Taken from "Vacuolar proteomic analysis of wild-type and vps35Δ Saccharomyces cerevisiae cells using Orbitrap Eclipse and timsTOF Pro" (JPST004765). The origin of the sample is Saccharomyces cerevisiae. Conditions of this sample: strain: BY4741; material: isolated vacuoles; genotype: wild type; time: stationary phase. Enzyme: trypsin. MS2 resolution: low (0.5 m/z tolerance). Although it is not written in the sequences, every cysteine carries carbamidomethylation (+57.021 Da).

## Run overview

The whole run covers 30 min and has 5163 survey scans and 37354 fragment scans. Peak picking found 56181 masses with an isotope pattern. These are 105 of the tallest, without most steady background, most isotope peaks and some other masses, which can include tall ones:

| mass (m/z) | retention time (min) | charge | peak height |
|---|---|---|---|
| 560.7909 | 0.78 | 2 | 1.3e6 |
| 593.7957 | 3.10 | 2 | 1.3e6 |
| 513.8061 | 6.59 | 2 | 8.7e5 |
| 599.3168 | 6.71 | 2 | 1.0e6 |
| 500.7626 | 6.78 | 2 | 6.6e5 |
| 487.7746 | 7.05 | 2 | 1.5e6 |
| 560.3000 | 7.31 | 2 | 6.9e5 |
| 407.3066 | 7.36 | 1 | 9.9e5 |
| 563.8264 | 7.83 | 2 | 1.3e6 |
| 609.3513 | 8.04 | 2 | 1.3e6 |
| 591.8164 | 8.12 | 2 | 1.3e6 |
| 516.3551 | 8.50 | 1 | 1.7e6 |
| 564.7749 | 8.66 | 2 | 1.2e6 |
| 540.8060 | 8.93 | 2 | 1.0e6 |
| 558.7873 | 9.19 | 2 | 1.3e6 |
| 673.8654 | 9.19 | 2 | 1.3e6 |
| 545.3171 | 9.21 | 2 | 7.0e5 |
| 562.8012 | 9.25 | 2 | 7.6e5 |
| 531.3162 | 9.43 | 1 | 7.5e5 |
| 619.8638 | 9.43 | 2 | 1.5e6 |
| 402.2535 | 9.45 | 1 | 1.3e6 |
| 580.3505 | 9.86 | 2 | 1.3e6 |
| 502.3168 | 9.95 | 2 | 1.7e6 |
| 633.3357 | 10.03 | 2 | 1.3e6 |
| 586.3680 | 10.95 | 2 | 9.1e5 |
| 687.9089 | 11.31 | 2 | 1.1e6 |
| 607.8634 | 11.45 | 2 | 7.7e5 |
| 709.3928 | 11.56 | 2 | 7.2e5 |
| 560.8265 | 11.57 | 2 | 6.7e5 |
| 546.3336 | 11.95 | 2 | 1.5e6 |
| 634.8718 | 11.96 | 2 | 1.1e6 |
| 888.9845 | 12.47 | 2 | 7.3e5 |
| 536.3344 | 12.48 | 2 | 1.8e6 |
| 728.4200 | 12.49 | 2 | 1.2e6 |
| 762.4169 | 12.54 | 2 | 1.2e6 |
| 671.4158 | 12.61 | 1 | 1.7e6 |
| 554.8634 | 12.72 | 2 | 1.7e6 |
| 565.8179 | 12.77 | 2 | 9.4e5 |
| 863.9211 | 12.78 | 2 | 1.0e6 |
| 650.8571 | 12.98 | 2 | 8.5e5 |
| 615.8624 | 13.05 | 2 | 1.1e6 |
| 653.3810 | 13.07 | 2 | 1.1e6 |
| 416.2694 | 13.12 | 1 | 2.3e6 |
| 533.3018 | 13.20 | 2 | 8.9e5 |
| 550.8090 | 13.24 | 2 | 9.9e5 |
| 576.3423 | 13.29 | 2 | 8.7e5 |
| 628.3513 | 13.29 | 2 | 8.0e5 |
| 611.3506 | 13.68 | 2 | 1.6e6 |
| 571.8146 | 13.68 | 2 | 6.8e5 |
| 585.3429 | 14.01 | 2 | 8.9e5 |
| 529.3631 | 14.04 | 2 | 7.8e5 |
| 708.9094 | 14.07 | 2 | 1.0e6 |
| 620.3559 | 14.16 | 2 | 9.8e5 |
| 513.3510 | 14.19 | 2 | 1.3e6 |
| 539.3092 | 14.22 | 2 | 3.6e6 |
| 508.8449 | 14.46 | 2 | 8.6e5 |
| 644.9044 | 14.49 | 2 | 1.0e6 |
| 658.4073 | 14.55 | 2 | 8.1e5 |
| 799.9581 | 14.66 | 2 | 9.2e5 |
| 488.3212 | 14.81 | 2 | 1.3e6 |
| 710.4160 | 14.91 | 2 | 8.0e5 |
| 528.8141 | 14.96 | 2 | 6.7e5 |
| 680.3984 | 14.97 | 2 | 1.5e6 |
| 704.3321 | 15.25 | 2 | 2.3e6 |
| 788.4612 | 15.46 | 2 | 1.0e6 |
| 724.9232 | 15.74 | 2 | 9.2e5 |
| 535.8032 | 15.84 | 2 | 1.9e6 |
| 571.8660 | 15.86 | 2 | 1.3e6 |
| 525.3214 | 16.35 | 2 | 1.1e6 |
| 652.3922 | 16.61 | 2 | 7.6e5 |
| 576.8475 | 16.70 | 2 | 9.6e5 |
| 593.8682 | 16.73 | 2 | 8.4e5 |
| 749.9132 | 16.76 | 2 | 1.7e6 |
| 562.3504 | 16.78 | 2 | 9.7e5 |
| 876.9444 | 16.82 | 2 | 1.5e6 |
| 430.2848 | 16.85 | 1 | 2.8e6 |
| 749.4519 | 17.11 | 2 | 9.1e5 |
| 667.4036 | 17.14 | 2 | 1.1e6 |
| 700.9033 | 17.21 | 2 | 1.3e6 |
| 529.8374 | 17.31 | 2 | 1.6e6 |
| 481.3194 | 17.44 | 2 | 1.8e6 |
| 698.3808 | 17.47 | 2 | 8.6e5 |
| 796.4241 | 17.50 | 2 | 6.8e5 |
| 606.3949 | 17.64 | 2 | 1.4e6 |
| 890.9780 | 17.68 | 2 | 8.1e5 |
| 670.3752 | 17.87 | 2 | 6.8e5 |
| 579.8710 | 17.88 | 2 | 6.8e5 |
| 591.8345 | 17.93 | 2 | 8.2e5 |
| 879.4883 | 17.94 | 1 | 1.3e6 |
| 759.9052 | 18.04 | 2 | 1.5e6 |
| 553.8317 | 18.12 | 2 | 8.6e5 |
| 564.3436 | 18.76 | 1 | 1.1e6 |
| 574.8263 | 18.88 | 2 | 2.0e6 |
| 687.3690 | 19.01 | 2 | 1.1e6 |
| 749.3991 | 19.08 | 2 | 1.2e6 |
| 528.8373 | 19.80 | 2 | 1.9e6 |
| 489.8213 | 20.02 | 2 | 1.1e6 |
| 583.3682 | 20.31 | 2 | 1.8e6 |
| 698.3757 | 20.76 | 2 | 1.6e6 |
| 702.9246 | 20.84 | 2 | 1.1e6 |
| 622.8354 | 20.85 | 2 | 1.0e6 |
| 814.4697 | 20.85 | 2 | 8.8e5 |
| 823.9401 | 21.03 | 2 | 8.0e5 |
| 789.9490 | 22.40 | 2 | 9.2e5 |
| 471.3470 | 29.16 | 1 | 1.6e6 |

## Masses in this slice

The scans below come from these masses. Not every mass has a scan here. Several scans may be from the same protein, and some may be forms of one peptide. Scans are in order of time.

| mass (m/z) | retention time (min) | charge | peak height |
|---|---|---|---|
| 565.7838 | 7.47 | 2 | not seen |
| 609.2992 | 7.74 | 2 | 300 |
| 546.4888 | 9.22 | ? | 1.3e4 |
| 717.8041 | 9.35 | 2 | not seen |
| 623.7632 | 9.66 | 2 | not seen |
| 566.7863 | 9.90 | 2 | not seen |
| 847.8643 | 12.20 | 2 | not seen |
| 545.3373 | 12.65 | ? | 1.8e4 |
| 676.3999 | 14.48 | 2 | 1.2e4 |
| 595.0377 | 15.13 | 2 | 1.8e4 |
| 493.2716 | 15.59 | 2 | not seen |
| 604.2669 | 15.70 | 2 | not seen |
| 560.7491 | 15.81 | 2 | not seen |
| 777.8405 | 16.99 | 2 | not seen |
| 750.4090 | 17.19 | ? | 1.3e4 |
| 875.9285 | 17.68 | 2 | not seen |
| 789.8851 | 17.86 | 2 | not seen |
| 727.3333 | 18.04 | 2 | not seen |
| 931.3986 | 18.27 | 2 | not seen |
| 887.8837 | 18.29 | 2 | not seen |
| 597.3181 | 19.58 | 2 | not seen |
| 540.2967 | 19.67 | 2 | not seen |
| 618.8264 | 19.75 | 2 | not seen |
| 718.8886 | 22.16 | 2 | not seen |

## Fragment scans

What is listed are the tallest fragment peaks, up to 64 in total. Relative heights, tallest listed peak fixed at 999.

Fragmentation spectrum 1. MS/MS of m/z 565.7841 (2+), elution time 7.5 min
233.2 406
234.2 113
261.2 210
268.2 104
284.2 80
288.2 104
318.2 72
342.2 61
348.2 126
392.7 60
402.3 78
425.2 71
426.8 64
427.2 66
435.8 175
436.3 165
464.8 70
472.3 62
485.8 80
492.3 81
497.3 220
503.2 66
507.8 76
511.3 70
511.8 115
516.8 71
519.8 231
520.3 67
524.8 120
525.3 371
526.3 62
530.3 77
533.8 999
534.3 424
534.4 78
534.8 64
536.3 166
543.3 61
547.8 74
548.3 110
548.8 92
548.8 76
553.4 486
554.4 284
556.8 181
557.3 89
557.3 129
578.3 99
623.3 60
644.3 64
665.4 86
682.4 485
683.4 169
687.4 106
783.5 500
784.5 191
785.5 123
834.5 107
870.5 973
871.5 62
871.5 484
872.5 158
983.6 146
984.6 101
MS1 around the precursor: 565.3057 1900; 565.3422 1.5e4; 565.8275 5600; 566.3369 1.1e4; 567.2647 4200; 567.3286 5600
Ranking: {"M(+15.99)LSTEHQLR": "confident"}
Peak identities: 233.2: a2; 261.2: b2; 288.2: y2; 348.2: b3; 435.8: y7++; 492.3: y8++; 536.3: y4-NH3; 553.4: y4; 556.8: precursor-H2O++; 578.3: b5; 665.4: y5-NH3; 682.4: y5; 683.4: y5 M+1; 687.4: a6; 783.5: y6; 784.5: y6 M+1; 870.5: y7; 871.5: y7 M+1; 983.6: y8; 984.6: y8 M+1

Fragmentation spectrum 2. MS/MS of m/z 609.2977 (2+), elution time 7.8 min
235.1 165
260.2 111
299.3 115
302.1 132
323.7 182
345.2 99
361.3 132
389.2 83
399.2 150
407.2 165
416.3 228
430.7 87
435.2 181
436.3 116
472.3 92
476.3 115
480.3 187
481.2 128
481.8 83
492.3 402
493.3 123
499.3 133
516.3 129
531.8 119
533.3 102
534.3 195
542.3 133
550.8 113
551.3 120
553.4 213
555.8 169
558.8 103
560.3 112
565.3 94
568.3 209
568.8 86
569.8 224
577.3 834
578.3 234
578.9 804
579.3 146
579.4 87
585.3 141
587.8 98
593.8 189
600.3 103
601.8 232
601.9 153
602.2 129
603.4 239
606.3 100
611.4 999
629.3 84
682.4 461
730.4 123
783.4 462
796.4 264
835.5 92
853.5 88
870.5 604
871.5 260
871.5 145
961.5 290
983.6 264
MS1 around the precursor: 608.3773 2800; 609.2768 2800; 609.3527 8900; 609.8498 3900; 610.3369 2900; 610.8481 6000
Compared with scan 1, the neutral mass is about 87.03 Da heavier. Shared peaks include that scan's y4, y5, y6, y7, y8 and y8++. Shifted by that mass: that scan's b3 to 435.2 (b4 here).
Ranking: {"SM(+15.99)LSTEHQLR": "confident"}
Peak identities: 235.1: b2; 407.2: a4; 416.3: y3; 435.2: b4; 492.3: y8++; 553.4: y4; 600.3: precursor-H2O++; 682.4: y5; 783.4: y6; 853.5: y7-NH3; 870.5: y7; 871.5: y7 M+1; 983.6: y8

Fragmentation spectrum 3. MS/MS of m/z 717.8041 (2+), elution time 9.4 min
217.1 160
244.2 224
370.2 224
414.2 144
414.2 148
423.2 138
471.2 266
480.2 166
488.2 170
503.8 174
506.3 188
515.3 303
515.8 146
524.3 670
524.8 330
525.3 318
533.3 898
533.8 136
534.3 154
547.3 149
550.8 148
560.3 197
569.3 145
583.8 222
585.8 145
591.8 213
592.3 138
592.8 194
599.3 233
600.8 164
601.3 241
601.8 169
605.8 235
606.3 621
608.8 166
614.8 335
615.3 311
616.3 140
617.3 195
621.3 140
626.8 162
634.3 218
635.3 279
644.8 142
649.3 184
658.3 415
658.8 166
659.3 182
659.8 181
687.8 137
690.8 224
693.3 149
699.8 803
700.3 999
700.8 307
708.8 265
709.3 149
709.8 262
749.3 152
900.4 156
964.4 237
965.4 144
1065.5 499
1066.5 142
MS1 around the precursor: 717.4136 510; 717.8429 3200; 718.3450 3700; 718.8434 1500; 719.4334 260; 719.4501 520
Ranking: {"KDDFQDSQTYST": "confident"}
Peak identities: 244.2: b2; 370.2: y3; 471.2: y4; 488.2: b4-H2O; 506.3: b4; 533.3: b9++; 599.3: y5; 606.3: a5; 614.8: b10++; 617.3: b5-NH3; 634.3: b5; 658.3: b11++; 708.8: precursor-H2O++; 749.3: b6; 964.4: b8; 965.4: b8 M+1; 1065.5: b9; 1066.5: b9 M+1

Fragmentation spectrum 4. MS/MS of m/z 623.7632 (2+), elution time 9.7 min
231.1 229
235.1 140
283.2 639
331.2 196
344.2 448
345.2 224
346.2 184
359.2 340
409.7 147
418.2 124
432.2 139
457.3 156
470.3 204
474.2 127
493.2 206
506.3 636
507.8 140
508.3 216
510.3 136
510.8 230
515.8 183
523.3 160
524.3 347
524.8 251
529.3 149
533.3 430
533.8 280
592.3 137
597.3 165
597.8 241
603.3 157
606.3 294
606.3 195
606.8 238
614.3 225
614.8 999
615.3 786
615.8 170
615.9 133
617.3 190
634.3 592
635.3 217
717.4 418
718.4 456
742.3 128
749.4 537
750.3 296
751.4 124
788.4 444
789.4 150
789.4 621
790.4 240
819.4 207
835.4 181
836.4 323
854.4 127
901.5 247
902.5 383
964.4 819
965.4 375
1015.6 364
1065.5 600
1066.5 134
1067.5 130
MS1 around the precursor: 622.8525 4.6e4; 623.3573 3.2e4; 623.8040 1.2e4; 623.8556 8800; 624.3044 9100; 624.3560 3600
Against scan 3, the neutral mass is about 188.08 Da lighter. Shared peaks include scan 3's b4, b5, b6, b8, b9 and b9++. Moved by the same mass: that scan's y4 to 283.2 (y2 here).
Ranking: {"KDDFQDSQTY": "confident"}
Peak identities: 283.2: y2; 331.2: a3; 359.2: b3; 506.3: b4; 533.3: b9++; 606.3: a5; 614.8: precursor-H2O++; 617.3: b5-NH3; 634.3: b5; 635.3: b5 M+1; 749.4: b6; 750.3: b6 M+1; 819.4: b7-NH3; 836.4: b7; 964.4: b8; 965.4: b8 M+1; 1065.5: b9; 1066.5: b9 M+1

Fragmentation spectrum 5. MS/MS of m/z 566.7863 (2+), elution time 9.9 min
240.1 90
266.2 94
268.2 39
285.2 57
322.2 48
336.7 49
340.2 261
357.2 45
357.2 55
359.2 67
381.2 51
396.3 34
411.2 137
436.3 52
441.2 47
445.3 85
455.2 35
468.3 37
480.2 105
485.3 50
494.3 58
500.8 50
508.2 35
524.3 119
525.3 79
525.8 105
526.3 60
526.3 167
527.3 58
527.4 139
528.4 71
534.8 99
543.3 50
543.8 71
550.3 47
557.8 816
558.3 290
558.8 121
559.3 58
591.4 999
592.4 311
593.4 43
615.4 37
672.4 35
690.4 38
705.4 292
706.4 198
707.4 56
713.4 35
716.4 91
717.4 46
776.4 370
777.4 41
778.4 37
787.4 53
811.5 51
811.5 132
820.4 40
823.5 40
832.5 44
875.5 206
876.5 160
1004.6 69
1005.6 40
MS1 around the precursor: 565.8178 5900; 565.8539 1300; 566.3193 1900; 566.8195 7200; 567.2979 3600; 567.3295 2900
Ranking: {"QEVANPIM(+15.99)SK": "confident"}
Peak identities: 240.1: b2-H2O; 340.2: b3-NH3; 357.2: b3; 381.2: y3; 411.2: b4-NH3; 494.3: y4; 524.3: b5-H2O; 557.8: precursor-H2O++; 591.4: y5; 592.4: y5 M+1; 705.4: y6; 776.4: y7; 777.4: y7 M+1; 875.5: y8; 1004.6: y9; 1005.6: y9 M+1

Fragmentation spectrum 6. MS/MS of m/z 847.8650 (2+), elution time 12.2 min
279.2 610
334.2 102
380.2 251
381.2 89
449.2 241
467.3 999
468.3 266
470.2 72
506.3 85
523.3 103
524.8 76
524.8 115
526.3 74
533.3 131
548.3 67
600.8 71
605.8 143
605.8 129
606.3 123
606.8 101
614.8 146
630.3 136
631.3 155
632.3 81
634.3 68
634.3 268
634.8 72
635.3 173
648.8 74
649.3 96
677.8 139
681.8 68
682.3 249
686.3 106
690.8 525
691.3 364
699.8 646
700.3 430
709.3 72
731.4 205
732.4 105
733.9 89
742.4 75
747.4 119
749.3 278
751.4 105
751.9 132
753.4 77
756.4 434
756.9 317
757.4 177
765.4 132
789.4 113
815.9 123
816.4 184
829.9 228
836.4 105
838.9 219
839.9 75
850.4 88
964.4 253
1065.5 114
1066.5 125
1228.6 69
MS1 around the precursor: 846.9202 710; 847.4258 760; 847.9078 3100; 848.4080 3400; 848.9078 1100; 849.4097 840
Relative to scan 3, the neutral mass is about 260.12 Da heavier. The peaks in common include that scan's b4, b5, b6, b8, b9, b9++ and b10++. Moved by the same mass: scan 3's y3 to 630.3 (y5 here).
Ranking: {"KDDFQDSQTYSTIM(+15.99)": "confident"}
Peak identities: 279.2: y2; 380.2: y3; 381.2: y3 M+1; 449.2: y4-H2O; 467.3: y4; 468.3: y4 M+1; 506.3: b4; 533.3: b9++; 606.3: a5; 614.8: b10++; 630.3: y5; 634.3: b5; 731.4: y6 or b6-H2O; 749.3: b6; 765.4: b13++; 836.4: b7; 838.9: precursor-H2O++; 964.4: b8; 1065.5: b9; 1228.6: b10

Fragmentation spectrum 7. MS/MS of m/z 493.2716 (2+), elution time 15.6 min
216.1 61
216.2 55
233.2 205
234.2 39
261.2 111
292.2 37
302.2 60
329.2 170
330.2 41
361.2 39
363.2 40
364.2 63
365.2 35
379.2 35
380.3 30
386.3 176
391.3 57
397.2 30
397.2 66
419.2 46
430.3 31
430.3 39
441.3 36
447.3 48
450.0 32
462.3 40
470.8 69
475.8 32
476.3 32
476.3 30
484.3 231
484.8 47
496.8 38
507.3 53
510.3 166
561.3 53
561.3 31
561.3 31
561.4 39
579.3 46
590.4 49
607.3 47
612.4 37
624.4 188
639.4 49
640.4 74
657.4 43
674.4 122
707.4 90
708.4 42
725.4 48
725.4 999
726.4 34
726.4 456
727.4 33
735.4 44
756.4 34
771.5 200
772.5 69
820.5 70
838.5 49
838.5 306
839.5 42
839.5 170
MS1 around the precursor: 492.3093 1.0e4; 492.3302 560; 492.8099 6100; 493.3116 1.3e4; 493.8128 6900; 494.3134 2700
Ranking: {"FLTNLYSK": "confident"}
Peak identities: 216.1: y2-H2O; 233.2: a2; 234.2: y2; 261.2: b2; 379.2: y3-H2O; 397.2: y3; 476.3: b4; 484.3: precursor-H2O++; 510.3: y4; 561.4: a5; 607.3: y5-NH3; 624.4: y5; 707.4: y6-H2O; 725.4: y6; 726.4: y6 M+1; 735.4: b6-NH3; 820.5: y7-H2O; 838.5: y7; 839.5: b7

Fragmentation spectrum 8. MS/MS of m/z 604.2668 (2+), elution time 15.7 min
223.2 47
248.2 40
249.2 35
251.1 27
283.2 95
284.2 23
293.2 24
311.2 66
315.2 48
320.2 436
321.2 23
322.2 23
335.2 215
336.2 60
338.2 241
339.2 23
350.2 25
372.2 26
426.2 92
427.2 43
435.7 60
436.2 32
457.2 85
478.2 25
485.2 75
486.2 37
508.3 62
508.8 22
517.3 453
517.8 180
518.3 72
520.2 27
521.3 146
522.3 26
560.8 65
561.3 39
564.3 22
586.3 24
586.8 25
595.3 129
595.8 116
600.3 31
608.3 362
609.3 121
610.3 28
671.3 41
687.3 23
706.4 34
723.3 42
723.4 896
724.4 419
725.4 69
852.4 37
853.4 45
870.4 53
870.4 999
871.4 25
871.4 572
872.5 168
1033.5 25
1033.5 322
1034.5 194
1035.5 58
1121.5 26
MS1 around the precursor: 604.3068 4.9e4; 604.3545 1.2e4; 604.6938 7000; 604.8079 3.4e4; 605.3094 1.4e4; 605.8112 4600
Ranking: {"SSYFDSWSTK": "confident"}
Peak identities: 248.2: y2; 320.2: b3-H2O; 335.2: y3; 338.2: b3; 435.7: y7++; 457.2: a4; 485.2: b4; 517.3: y8++; 521.3: y4; 522.3: y4 M+1; 560.8: y9++; 595.3: precursor-H2O++; 600.3: b5; 608.3: y5; 609.3: y5 M+1; 687.3: b6; 706.4: y6-NH3; 723.4: y6; 724.4: y6 M+1; 852.4: y7-H2O; 853.4: y7-NH3; 870.4: y7; 871.4: y7 M+1; 1033.5: y8; 1034.5: y8 M+1

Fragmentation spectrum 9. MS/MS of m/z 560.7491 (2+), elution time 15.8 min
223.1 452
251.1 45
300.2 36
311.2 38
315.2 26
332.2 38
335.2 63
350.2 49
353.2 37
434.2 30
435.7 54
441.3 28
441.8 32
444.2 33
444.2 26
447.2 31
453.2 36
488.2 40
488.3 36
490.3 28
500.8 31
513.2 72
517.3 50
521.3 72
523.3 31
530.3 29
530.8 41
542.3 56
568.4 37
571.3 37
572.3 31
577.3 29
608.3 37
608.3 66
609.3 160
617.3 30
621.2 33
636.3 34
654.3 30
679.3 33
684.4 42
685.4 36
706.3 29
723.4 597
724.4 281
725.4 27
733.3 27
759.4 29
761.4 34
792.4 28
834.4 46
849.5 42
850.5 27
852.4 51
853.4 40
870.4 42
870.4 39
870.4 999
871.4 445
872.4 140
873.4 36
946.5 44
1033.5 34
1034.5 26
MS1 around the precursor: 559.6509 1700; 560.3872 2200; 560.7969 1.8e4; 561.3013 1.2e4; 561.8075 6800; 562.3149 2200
Against scan 8, this peptide measures about 87.04 Da lighter. Shared peaks include that scan's y3, y4, y5, y6, y7 and y8. Shifted by that mass: that scan's b3 to 251.1 (b2 here), b5 to 513.2 (b4 here).
Ranking: {"SYFDSWSTK": "confident"}
Peak identities: 223.1: a2; 251.1: b2; 335.2: y3; 513.2: b4; 521.3: y4; 608.3: y5; 706.3: y6-NH3; 723.4: y6; 724.4: y6 M+1; 852.4: y7-H2O; 870.4: y7; 871.4: y7 M+1; 1033.5: y8; 1034.5: y8 M+1

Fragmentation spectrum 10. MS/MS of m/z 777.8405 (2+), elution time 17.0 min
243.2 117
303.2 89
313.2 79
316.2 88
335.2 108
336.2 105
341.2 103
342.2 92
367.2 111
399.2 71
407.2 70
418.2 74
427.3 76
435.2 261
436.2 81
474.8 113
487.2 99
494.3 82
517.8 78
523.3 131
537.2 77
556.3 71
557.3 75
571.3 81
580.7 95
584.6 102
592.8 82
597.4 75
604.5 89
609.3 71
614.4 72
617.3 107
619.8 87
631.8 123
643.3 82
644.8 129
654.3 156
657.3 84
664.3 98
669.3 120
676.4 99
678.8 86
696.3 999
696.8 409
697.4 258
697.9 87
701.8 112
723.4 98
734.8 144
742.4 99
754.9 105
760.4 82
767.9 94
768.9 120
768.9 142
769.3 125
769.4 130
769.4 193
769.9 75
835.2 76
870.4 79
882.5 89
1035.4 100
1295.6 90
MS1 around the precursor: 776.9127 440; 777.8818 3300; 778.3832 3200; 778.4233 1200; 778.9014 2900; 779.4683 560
Compared with scan 8, this peptide measures about 347.15 Da heavier. Shared peaks include that scan's y3, y6 and y7.
Ranking: {"YPSSSYFDSWSTK": "confident"}
Peak identities: 243.2: b2-H2O; 335.2: y3; 407.2: a4; 418.2: b4-NH3; 435.2: b4; 436.2: b4 M+1; 494.3: a5; 604.5: y10++; 696.3: y12++; 723.4: y6; 768.9: precursor-H2O++; 870.4: y7

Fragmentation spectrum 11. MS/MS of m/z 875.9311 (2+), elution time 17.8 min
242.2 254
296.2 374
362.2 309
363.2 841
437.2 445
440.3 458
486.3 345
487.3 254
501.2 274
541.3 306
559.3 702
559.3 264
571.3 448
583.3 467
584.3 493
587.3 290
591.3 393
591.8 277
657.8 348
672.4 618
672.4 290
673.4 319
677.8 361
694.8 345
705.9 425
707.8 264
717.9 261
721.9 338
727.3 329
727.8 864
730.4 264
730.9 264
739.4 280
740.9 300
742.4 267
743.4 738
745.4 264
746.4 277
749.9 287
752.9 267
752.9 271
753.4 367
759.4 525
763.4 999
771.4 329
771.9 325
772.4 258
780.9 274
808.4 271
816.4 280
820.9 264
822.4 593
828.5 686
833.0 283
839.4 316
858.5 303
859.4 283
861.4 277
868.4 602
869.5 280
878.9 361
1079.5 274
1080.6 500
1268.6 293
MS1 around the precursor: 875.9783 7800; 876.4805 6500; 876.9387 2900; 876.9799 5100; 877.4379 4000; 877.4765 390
Ranking: {"KAEETIAWLDSNTTAT": "leaning"}
Peak identities: 440.3: b4-H2O; 541.3: b5-H2O; 559.3: b5; 672.4: b6; 730.4: b13++; 743.4: b7; 780.9: b14++; 816.4: b15++; 822.4: y8; 1079.5: y10

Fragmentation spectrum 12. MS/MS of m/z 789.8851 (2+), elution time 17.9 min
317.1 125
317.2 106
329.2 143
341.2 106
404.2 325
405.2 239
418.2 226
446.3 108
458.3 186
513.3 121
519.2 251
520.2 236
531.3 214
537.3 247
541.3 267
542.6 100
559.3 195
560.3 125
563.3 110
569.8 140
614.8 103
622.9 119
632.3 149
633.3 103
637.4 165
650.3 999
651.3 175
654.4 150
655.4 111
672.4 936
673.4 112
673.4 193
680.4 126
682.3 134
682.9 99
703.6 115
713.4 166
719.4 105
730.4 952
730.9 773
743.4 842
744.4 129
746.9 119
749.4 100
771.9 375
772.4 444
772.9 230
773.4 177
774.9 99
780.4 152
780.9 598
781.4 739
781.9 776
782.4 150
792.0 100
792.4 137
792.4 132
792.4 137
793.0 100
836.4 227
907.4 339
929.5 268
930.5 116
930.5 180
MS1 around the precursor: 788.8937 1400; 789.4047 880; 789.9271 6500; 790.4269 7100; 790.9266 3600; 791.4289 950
Ranking: {"KAEETIAWLDSNTT": "confident"}
Peak identities: 317.1: y3-H2O; 329.2: b3; 404.2: y4-H2O; 458.3: b4; 519.2: y5-H2O; 531.3: a5; 537.3: y5; 541.3: b5-H2O; 559.3: b5; 632.3: y6-H2O; 650.3: y6; 651.3: y6 M+1; 654.4: b6-H2O; 672.4: b6; 673.4: b6 M+1; 730.4: b13++; 743.4: b7; 744.4: b7 M+1; 780.9: precursor-H2O++; 836.4: y7; 907.4: y8; 929.5: b8; 930.5: b8 M+1

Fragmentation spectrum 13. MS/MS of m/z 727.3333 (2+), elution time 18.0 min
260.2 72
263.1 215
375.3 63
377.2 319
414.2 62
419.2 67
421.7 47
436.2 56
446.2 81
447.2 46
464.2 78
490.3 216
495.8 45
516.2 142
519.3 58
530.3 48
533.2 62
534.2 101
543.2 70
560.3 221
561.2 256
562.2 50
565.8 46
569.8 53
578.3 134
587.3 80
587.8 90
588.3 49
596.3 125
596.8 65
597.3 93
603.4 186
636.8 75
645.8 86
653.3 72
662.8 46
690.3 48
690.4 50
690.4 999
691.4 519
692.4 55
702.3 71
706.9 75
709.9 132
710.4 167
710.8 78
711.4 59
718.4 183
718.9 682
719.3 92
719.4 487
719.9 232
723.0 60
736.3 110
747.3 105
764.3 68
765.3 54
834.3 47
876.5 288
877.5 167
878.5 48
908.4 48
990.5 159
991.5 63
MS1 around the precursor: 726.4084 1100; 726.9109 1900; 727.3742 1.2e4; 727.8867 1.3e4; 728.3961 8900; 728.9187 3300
Ranking: {"FDNSNWSLDDIK": "confident"}
Peak identities: 260.2: y2; 263.1: b2; 375.3: y3; 377.2: b3; 436.2: a4; 446.2: b4-H2O; 464.2: b4; 490.3: y4; 495.8: y8++; 560.3: b5-H2O; 561.2: b5-NH3; 562.2: b5-NH3 M+1; 578.3: b5; 587.3: y10-H2O++; 596.3: y10++; 603.4: y5; 690.4: y6; 691.4: y6 M+1; 718.4: precursor-H2O++; 736.3: a6; 747.3: b6-NH3; 764.3: b6; 834.3: b7-NH3; 876.5: y7; 877.5: y7 M+1; 990.5: y8; 991.5: y8 M+1

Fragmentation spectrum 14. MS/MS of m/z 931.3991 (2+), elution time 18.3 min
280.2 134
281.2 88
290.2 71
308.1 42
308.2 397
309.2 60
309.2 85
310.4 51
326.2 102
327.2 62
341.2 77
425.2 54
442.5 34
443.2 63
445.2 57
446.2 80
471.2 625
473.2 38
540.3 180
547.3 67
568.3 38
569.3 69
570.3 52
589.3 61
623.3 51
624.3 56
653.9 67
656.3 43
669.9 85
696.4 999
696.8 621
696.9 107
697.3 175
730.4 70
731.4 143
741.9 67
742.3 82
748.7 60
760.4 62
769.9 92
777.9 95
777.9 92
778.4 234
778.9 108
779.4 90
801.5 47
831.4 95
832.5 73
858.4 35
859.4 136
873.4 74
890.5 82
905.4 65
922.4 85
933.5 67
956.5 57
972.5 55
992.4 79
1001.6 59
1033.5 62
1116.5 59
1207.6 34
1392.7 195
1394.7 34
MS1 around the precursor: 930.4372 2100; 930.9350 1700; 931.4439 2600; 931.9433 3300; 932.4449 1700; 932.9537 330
Ranking: {"SGYYPSSSYFDSWSTK": "confident"}
Peak identities: 280.2: a3; 290.2: b3-H2O; 308.2: b3; 443.2: a4; 471.2: b4; 540.3: a5; 568.3: b5; 696.4: y12++; 742.3: b7; 777.9: y13++; 859.4: y14++; 922.4: precursor-H2O++; 992.4: b9; 1033.5: y8; 1207.6: y10

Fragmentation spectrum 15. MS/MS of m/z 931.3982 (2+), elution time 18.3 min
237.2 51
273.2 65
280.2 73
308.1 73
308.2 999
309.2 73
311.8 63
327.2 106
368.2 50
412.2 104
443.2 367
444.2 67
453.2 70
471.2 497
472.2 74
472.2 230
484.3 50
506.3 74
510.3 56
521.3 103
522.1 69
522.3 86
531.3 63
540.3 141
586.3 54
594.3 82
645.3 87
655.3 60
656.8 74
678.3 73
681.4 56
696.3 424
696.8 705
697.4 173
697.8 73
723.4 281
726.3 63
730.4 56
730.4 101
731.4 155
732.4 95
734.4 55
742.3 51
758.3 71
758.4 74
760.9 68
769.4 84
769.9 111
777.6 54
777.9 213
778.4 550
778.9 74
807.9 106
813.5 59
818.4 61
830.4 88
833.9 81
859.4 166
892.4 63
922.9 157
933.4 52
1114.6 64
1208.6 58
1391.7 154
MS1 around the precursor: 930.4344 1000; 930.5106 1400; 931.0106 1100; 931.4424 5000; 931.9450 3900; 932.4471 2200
The same precursor as scan 14 and at about the same time. The peaks in common include that scan's b3, b4, b7, y12++, y13++ and y14++.
Ranking: {"SGYYPSSSYFDSWSTK": "fairly confident"}
Peak identities: 280.2: a3; 308.2: b3; 443.2: a4; 453.2: b4-H2O; 471.2: b4; 472.2: b4 M+1; 521.3: y4; 540.3: a5; 655.3: b6; 696.3: y12++; 723.4: y6; 742.3: b7; 777.9: y13++; 859.4: y14++; 1391.7: y12

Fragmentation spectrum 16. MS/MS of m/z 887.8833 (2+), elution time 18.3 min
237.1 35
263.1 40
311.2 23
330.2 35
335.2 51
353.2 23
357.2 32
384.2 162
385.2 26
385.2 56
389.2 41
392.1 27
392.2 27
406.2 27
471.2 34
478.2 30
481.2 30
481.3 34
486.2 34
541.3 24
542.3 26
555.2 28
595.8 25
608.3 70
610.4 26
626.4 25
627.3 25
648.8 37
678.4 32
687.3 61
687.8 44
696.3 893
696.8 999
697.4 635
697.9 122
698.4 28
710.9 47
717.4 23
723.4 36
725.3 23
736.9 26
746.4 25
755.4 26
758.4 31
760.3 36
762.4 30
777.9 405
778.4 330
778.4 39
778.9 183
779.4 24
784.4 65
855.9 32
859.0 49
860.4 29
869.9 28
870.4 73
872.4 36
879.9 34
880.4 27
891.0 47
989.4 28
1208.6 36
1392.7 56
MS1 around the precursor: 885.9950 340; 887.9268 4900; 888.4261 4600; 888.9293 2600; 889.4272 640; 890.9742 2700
Relative to scan 15, the neutral mass is about 87.03 Da lighter. Recurring here: that scan's y6, y12++ and y13++. Moved by the same mass: that scan's b4 to 384.2 (b3 here).
Ranking: {"GYYPSSSYFDSWSTK": "confident"}
Peak identities: 335.2: y3; 384.2: b3; 385.2: b3 M+1; 481.3: b4; 608.3: y5; 627.3: a6; 696.3: y12++; 723.4: y6; 777.9: y13++; 870.4: y7

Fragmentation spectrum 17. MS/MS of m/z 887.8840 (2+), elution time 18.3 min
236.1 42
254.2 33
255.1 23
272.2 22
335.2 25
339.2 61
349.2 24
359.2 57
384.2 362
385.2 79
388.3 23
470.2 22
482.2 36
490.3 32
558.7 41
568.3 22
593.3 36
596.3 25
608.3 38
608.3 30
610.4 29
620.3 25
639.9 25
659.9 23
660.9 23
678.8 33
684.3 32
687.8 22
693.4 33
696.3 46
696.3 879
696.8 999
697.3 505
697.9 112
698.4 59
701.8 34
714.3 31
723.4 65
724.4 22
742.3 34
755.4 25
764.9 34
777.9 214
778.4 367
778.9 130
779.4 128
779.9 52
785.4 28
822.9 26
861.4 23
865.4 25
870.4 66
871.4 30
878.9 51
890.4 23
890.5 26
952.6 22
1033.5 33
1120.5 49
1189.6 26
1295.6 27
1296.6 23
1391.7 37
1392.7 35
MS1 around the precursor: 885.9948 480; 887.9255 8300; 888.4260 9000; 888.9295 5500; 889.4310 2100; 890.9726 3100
The same precursor as scan 16 and at about the same time. Shared peaks include that scan's b3, y3, y5, y6, y7, y12++ and y13++.
Ranking: {"GYYPSSSYFDSWSTK": "fairly confident"}
Peak identities: 335.2: y3; 384.2: b3; 385.2: b3 M+1; 568.3: b5; 608.3: y5; 696.3: y12++; 714.3: a7; 723.4: y6; 742.3: b7; 777.9: y13++; 870.4: y7; 871.4: y7 M+1; 878.9: precursor-H2O++; 1033.5: y8; 1120.5: y9; 1189.6: y10-H2O; 1391.7: y12; 1392.7: y12 M+1

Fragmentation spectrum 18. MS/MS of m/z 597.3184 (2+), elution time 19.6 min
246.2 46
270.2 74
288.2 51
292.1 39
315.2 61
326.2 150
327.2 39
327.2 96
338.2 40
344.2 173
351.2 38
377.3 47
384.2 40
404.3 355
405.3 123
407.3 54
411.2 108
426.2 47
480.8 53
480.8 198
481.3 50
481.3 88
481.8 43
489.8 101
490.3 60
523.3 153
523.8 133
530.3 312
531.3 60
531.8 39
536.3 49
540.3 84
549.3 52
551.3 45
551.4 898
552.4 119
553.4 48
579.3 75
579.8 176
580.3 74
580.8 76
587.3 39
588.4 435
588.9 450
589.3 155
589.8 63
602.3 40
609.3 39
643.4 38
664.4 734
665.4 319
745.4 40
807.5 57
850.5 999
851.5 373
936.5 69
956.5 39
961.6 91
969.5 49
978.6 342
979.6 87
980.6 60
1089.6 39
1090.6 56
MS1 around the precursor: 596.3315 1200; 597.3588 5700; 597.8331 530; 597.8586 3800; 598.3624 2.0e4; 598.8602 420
Ranking: {"NTQWLFGTVK": "confident"}
Peak identities: 246.2: y2; 326.2: b3-H2O; 344.2: b3; 404.3: y4; 405.3: y4 M+1; 480.8: y8-H2O++; 489.8: y8++; 530.3: b4; 531.3: b4 M+1; 540.3: y9++; 551.4: y5; 552.4: y5 M+1; 588.4: precursor-H2O++; 643.4: b5; 664.4: y6; 665.4: y6 M+1; 850.5: y7; 851.5: y7 M+1; 961.6: y8-NH3; 978.6: y8; 979.6: y8 M+1

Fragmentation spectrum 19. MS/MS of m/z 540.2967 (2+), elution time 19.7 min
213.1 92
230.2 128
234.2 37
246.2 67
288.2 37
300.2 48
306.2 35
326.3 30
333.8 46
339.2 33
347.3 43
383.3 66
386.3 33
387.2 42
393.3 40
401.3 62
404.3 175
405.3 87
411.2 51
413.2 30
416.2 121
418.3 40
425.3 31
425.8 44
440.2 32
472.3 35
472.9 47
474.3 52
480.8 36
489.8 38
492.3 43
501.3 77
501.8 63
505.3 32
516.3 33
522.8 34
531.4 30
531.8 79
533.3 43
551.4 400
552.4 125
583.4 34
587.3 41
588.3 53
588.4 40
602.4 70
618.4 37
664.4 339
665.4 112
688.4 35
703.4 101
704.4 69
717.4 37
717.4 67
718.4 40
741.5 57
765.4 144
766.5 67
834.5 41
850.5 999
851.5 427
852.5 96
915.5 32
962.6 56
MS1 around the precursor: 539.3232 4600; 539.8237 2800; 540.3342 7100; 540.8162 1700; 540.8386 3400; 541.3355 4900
Against scan 18, this peptide measures about 114.04 Da lighter. Shared peaks include that scan's y2, y4, y5, y6 and y7. Shifted by that mass: that scan's b3 to 230.2 (b2 here), b4 to 416.2 (b3 here).
Ranking: {"TQWLFGTVK": "confident"}
Peak identities: 213.1: b2-NH3; 230.2: b2; 246.2: y2; 347.3: y3; 386.3: y4-H2O; 387.2: y4-NH3; 404.3: y4; 416.2: b3; 501.3: a4; 533.3: y5-H2O; 551.4: y5; 552.4: y5 M+1; 664.4: y6; 665.4: y6 M+1; 834.5: b7; 850.5: y7; 851.5: y7 M+1; 915.5: b8-H2O

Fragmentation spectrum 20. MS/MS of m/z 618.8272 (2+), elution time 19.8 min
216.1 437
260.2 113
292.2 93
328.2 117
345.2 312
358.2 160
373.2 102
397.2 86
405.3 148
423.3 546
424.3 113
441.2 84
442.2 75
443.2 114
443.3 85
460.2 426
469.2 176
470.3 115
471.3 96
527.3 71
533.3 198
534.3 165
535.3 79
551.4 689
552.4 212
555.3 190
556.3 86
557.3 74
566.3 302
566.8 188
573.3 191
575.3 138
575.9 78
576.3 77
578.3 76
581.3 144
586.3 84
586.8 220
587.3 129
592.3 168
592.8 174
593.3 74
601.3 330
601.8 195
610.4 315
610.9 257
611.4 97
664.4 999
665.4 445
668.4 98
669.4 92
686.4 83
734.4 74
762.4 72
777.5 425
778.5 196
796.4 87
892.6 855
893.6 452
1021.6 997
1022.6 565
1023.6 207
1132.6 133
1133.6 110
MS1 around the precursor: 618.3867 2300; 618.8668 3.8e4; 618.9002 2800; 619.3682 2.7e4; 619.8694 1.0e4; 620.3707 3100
Ranking: {"SQEDLLQYLK": "confident"}
Peak identities: 216.1: b2; 260.2: y2; 328.2: b3-NH3; 345.2: b3; 405.3: y3-H2O; 423.3: y3; 424.3: y3 M+1; 443.2: b4-NH3; 460.2: b4; 533.3: y4-H2O; 551.4: y4; 552.4: y4 M+1; 555.3: b5-H2O; 573.3: b5; 575.3: y9++; 664.4: y5; 665.4: y5 M+1; 668.4: b6-H2O; 686.4: b6; 777.5: y6; 778.5: y6 M+1; 796.4: b7-H2O; 892.6: y7; 893.6: y7 M+1; 1021.6: y8; 1022.6: y8 M+1; 1132.6: y9-NH3; 1133.6: y9-NH3 M+1

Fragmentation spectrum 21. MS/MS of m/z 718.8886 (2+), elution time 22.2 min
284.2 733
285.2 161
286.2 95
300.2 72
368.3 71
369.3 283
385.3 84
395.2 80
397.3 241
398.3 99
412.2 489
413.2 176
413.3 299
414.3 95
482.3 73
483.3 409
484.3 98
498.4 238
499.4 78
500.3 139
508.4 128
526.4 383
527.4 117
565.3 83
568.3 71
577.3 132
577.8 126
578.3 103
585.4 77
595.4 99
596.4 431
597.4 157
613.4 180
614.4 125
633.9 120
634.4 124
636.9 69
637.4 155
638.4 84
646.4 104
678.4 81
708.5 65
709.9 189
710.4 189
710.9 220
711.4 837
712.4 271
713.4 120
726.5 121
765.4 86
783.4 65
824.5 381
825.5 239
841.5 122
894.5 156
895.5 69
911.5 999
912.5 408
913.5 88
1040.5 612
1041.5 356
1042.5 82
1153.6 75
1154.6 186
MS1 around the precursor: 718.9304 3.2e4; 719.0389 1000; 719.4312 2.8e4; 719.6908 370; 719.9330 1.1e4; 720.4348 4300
Ranking: {"LGLLESLDLAHQQ": "confident"}
Peak identities: 284.2: b3; 369.3: a4; 395.2: y3-NH3; 397.3: b4; 412.2: y3; 413.2: y3 M+1; 483.3: y4; 484.3: y4 M+1; 498.4: a5; 508.4: b5-H2O; 526.4: b5; 527.4: b5 M+1; 568.3: y10-H2O++; 577.3: y10++; 585.4: a6; 595.4: b6-H2O; 596.4: y5; 597.4: y5 M+1; 613.4: b6; 633.9: y11++; 636.9: b12-H2O++; 708.5: b7-H2O; 709.9: precursor-H2O++; 711.4: y6; 712.4: y6 M+1; 726.5: b7; 824.5: y7; 825.5: y7 M+1; 841.5: b8; 894.5: y8-NH3; 895.5: y8-NH3 M+1; 911.5: y8; 912.5: y8 M+1; 1040.5: y9; 1041.5: y9 M+1; 1153.6: y10

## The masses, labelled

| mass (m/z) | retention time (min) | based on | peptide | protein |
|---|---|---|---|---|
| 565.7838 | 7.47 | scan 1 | M(+15.99)LSTEHQLR | MSC1 |
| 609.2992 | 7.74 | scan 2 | SM(+15.99)LSTEHQLR | MSC1 |
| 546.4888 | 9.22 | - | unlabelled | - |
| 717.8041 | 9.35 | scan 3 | KDDFQDSQTYST | MSC1 |
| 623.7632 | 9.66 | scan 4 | KDDFQDSQTY | MSC1 |
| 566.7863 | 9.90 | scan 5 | QEVANPIM(+15.99)SK | SSA2 |
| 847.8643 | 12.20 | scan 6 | KDDFQDSQTYSTIM(+15.99) | MSC1 |
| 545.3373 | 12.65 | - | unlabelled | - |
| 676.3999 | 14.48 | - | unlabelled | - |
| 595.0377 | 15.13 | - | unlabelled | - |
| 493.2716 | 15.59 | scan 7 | FLTNLYSK | MSC1 |
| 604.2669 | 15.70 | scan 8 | SSYFDSWSTK | MSC1 |
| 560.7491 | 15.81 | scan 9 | SYFDSWSTK | MSC1 |
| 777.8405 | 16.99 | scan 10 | YPSSSYFDSWSTK | MSC1 |
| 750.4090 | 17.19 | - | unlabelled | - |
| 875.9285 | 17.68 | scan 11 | KAEETIAWLDSNTTAT (uncertain) | SSA2, if the peptide is right |
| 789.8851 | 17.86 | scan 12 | KAEETIAWLDSNTT | SSA2 |
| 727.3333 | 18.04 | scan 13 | FDNSNWSLDDIK | MSC1 |
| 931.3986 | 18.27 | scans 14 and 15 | SGYYPSSSYFDSWSTK | MSC1 |
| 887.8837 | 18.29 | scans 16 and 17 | GYYPSSSYFDSWSTK | MSC1 |
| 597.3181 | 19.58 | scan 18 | NTQWLFGTVK | MSC1 |
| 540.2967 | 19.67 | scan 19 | TQWLFGTVK | MSC1 |
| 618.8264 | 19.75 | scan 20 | SQEDLLQYLK | MSC1 |
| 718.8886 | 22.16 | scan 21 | LGLLESLDLAHQQ | MSC1 |

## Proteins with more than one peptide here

- Scans 1, 2, 3, 4, 6, 7, 8, 9, 10, 13, 14, 15, 16, 17, 18, 19, 20 and 21: 16 peptides of Meiotic sister chromatid recombination protein 1 (MSC1, Q03104). These scans cover residues 156-171, 214-226, 316-323, 360-369, 391-402, 409-422, 451-460 and 482-491 of its 513 residues.
- Scans 5 and 12: 2 peptides of Heat shock protein SSA2 (SSA2, P10592). These scans cover residues 568-581 and 595-604 of its 639 residues. Scan 11 may belong here too.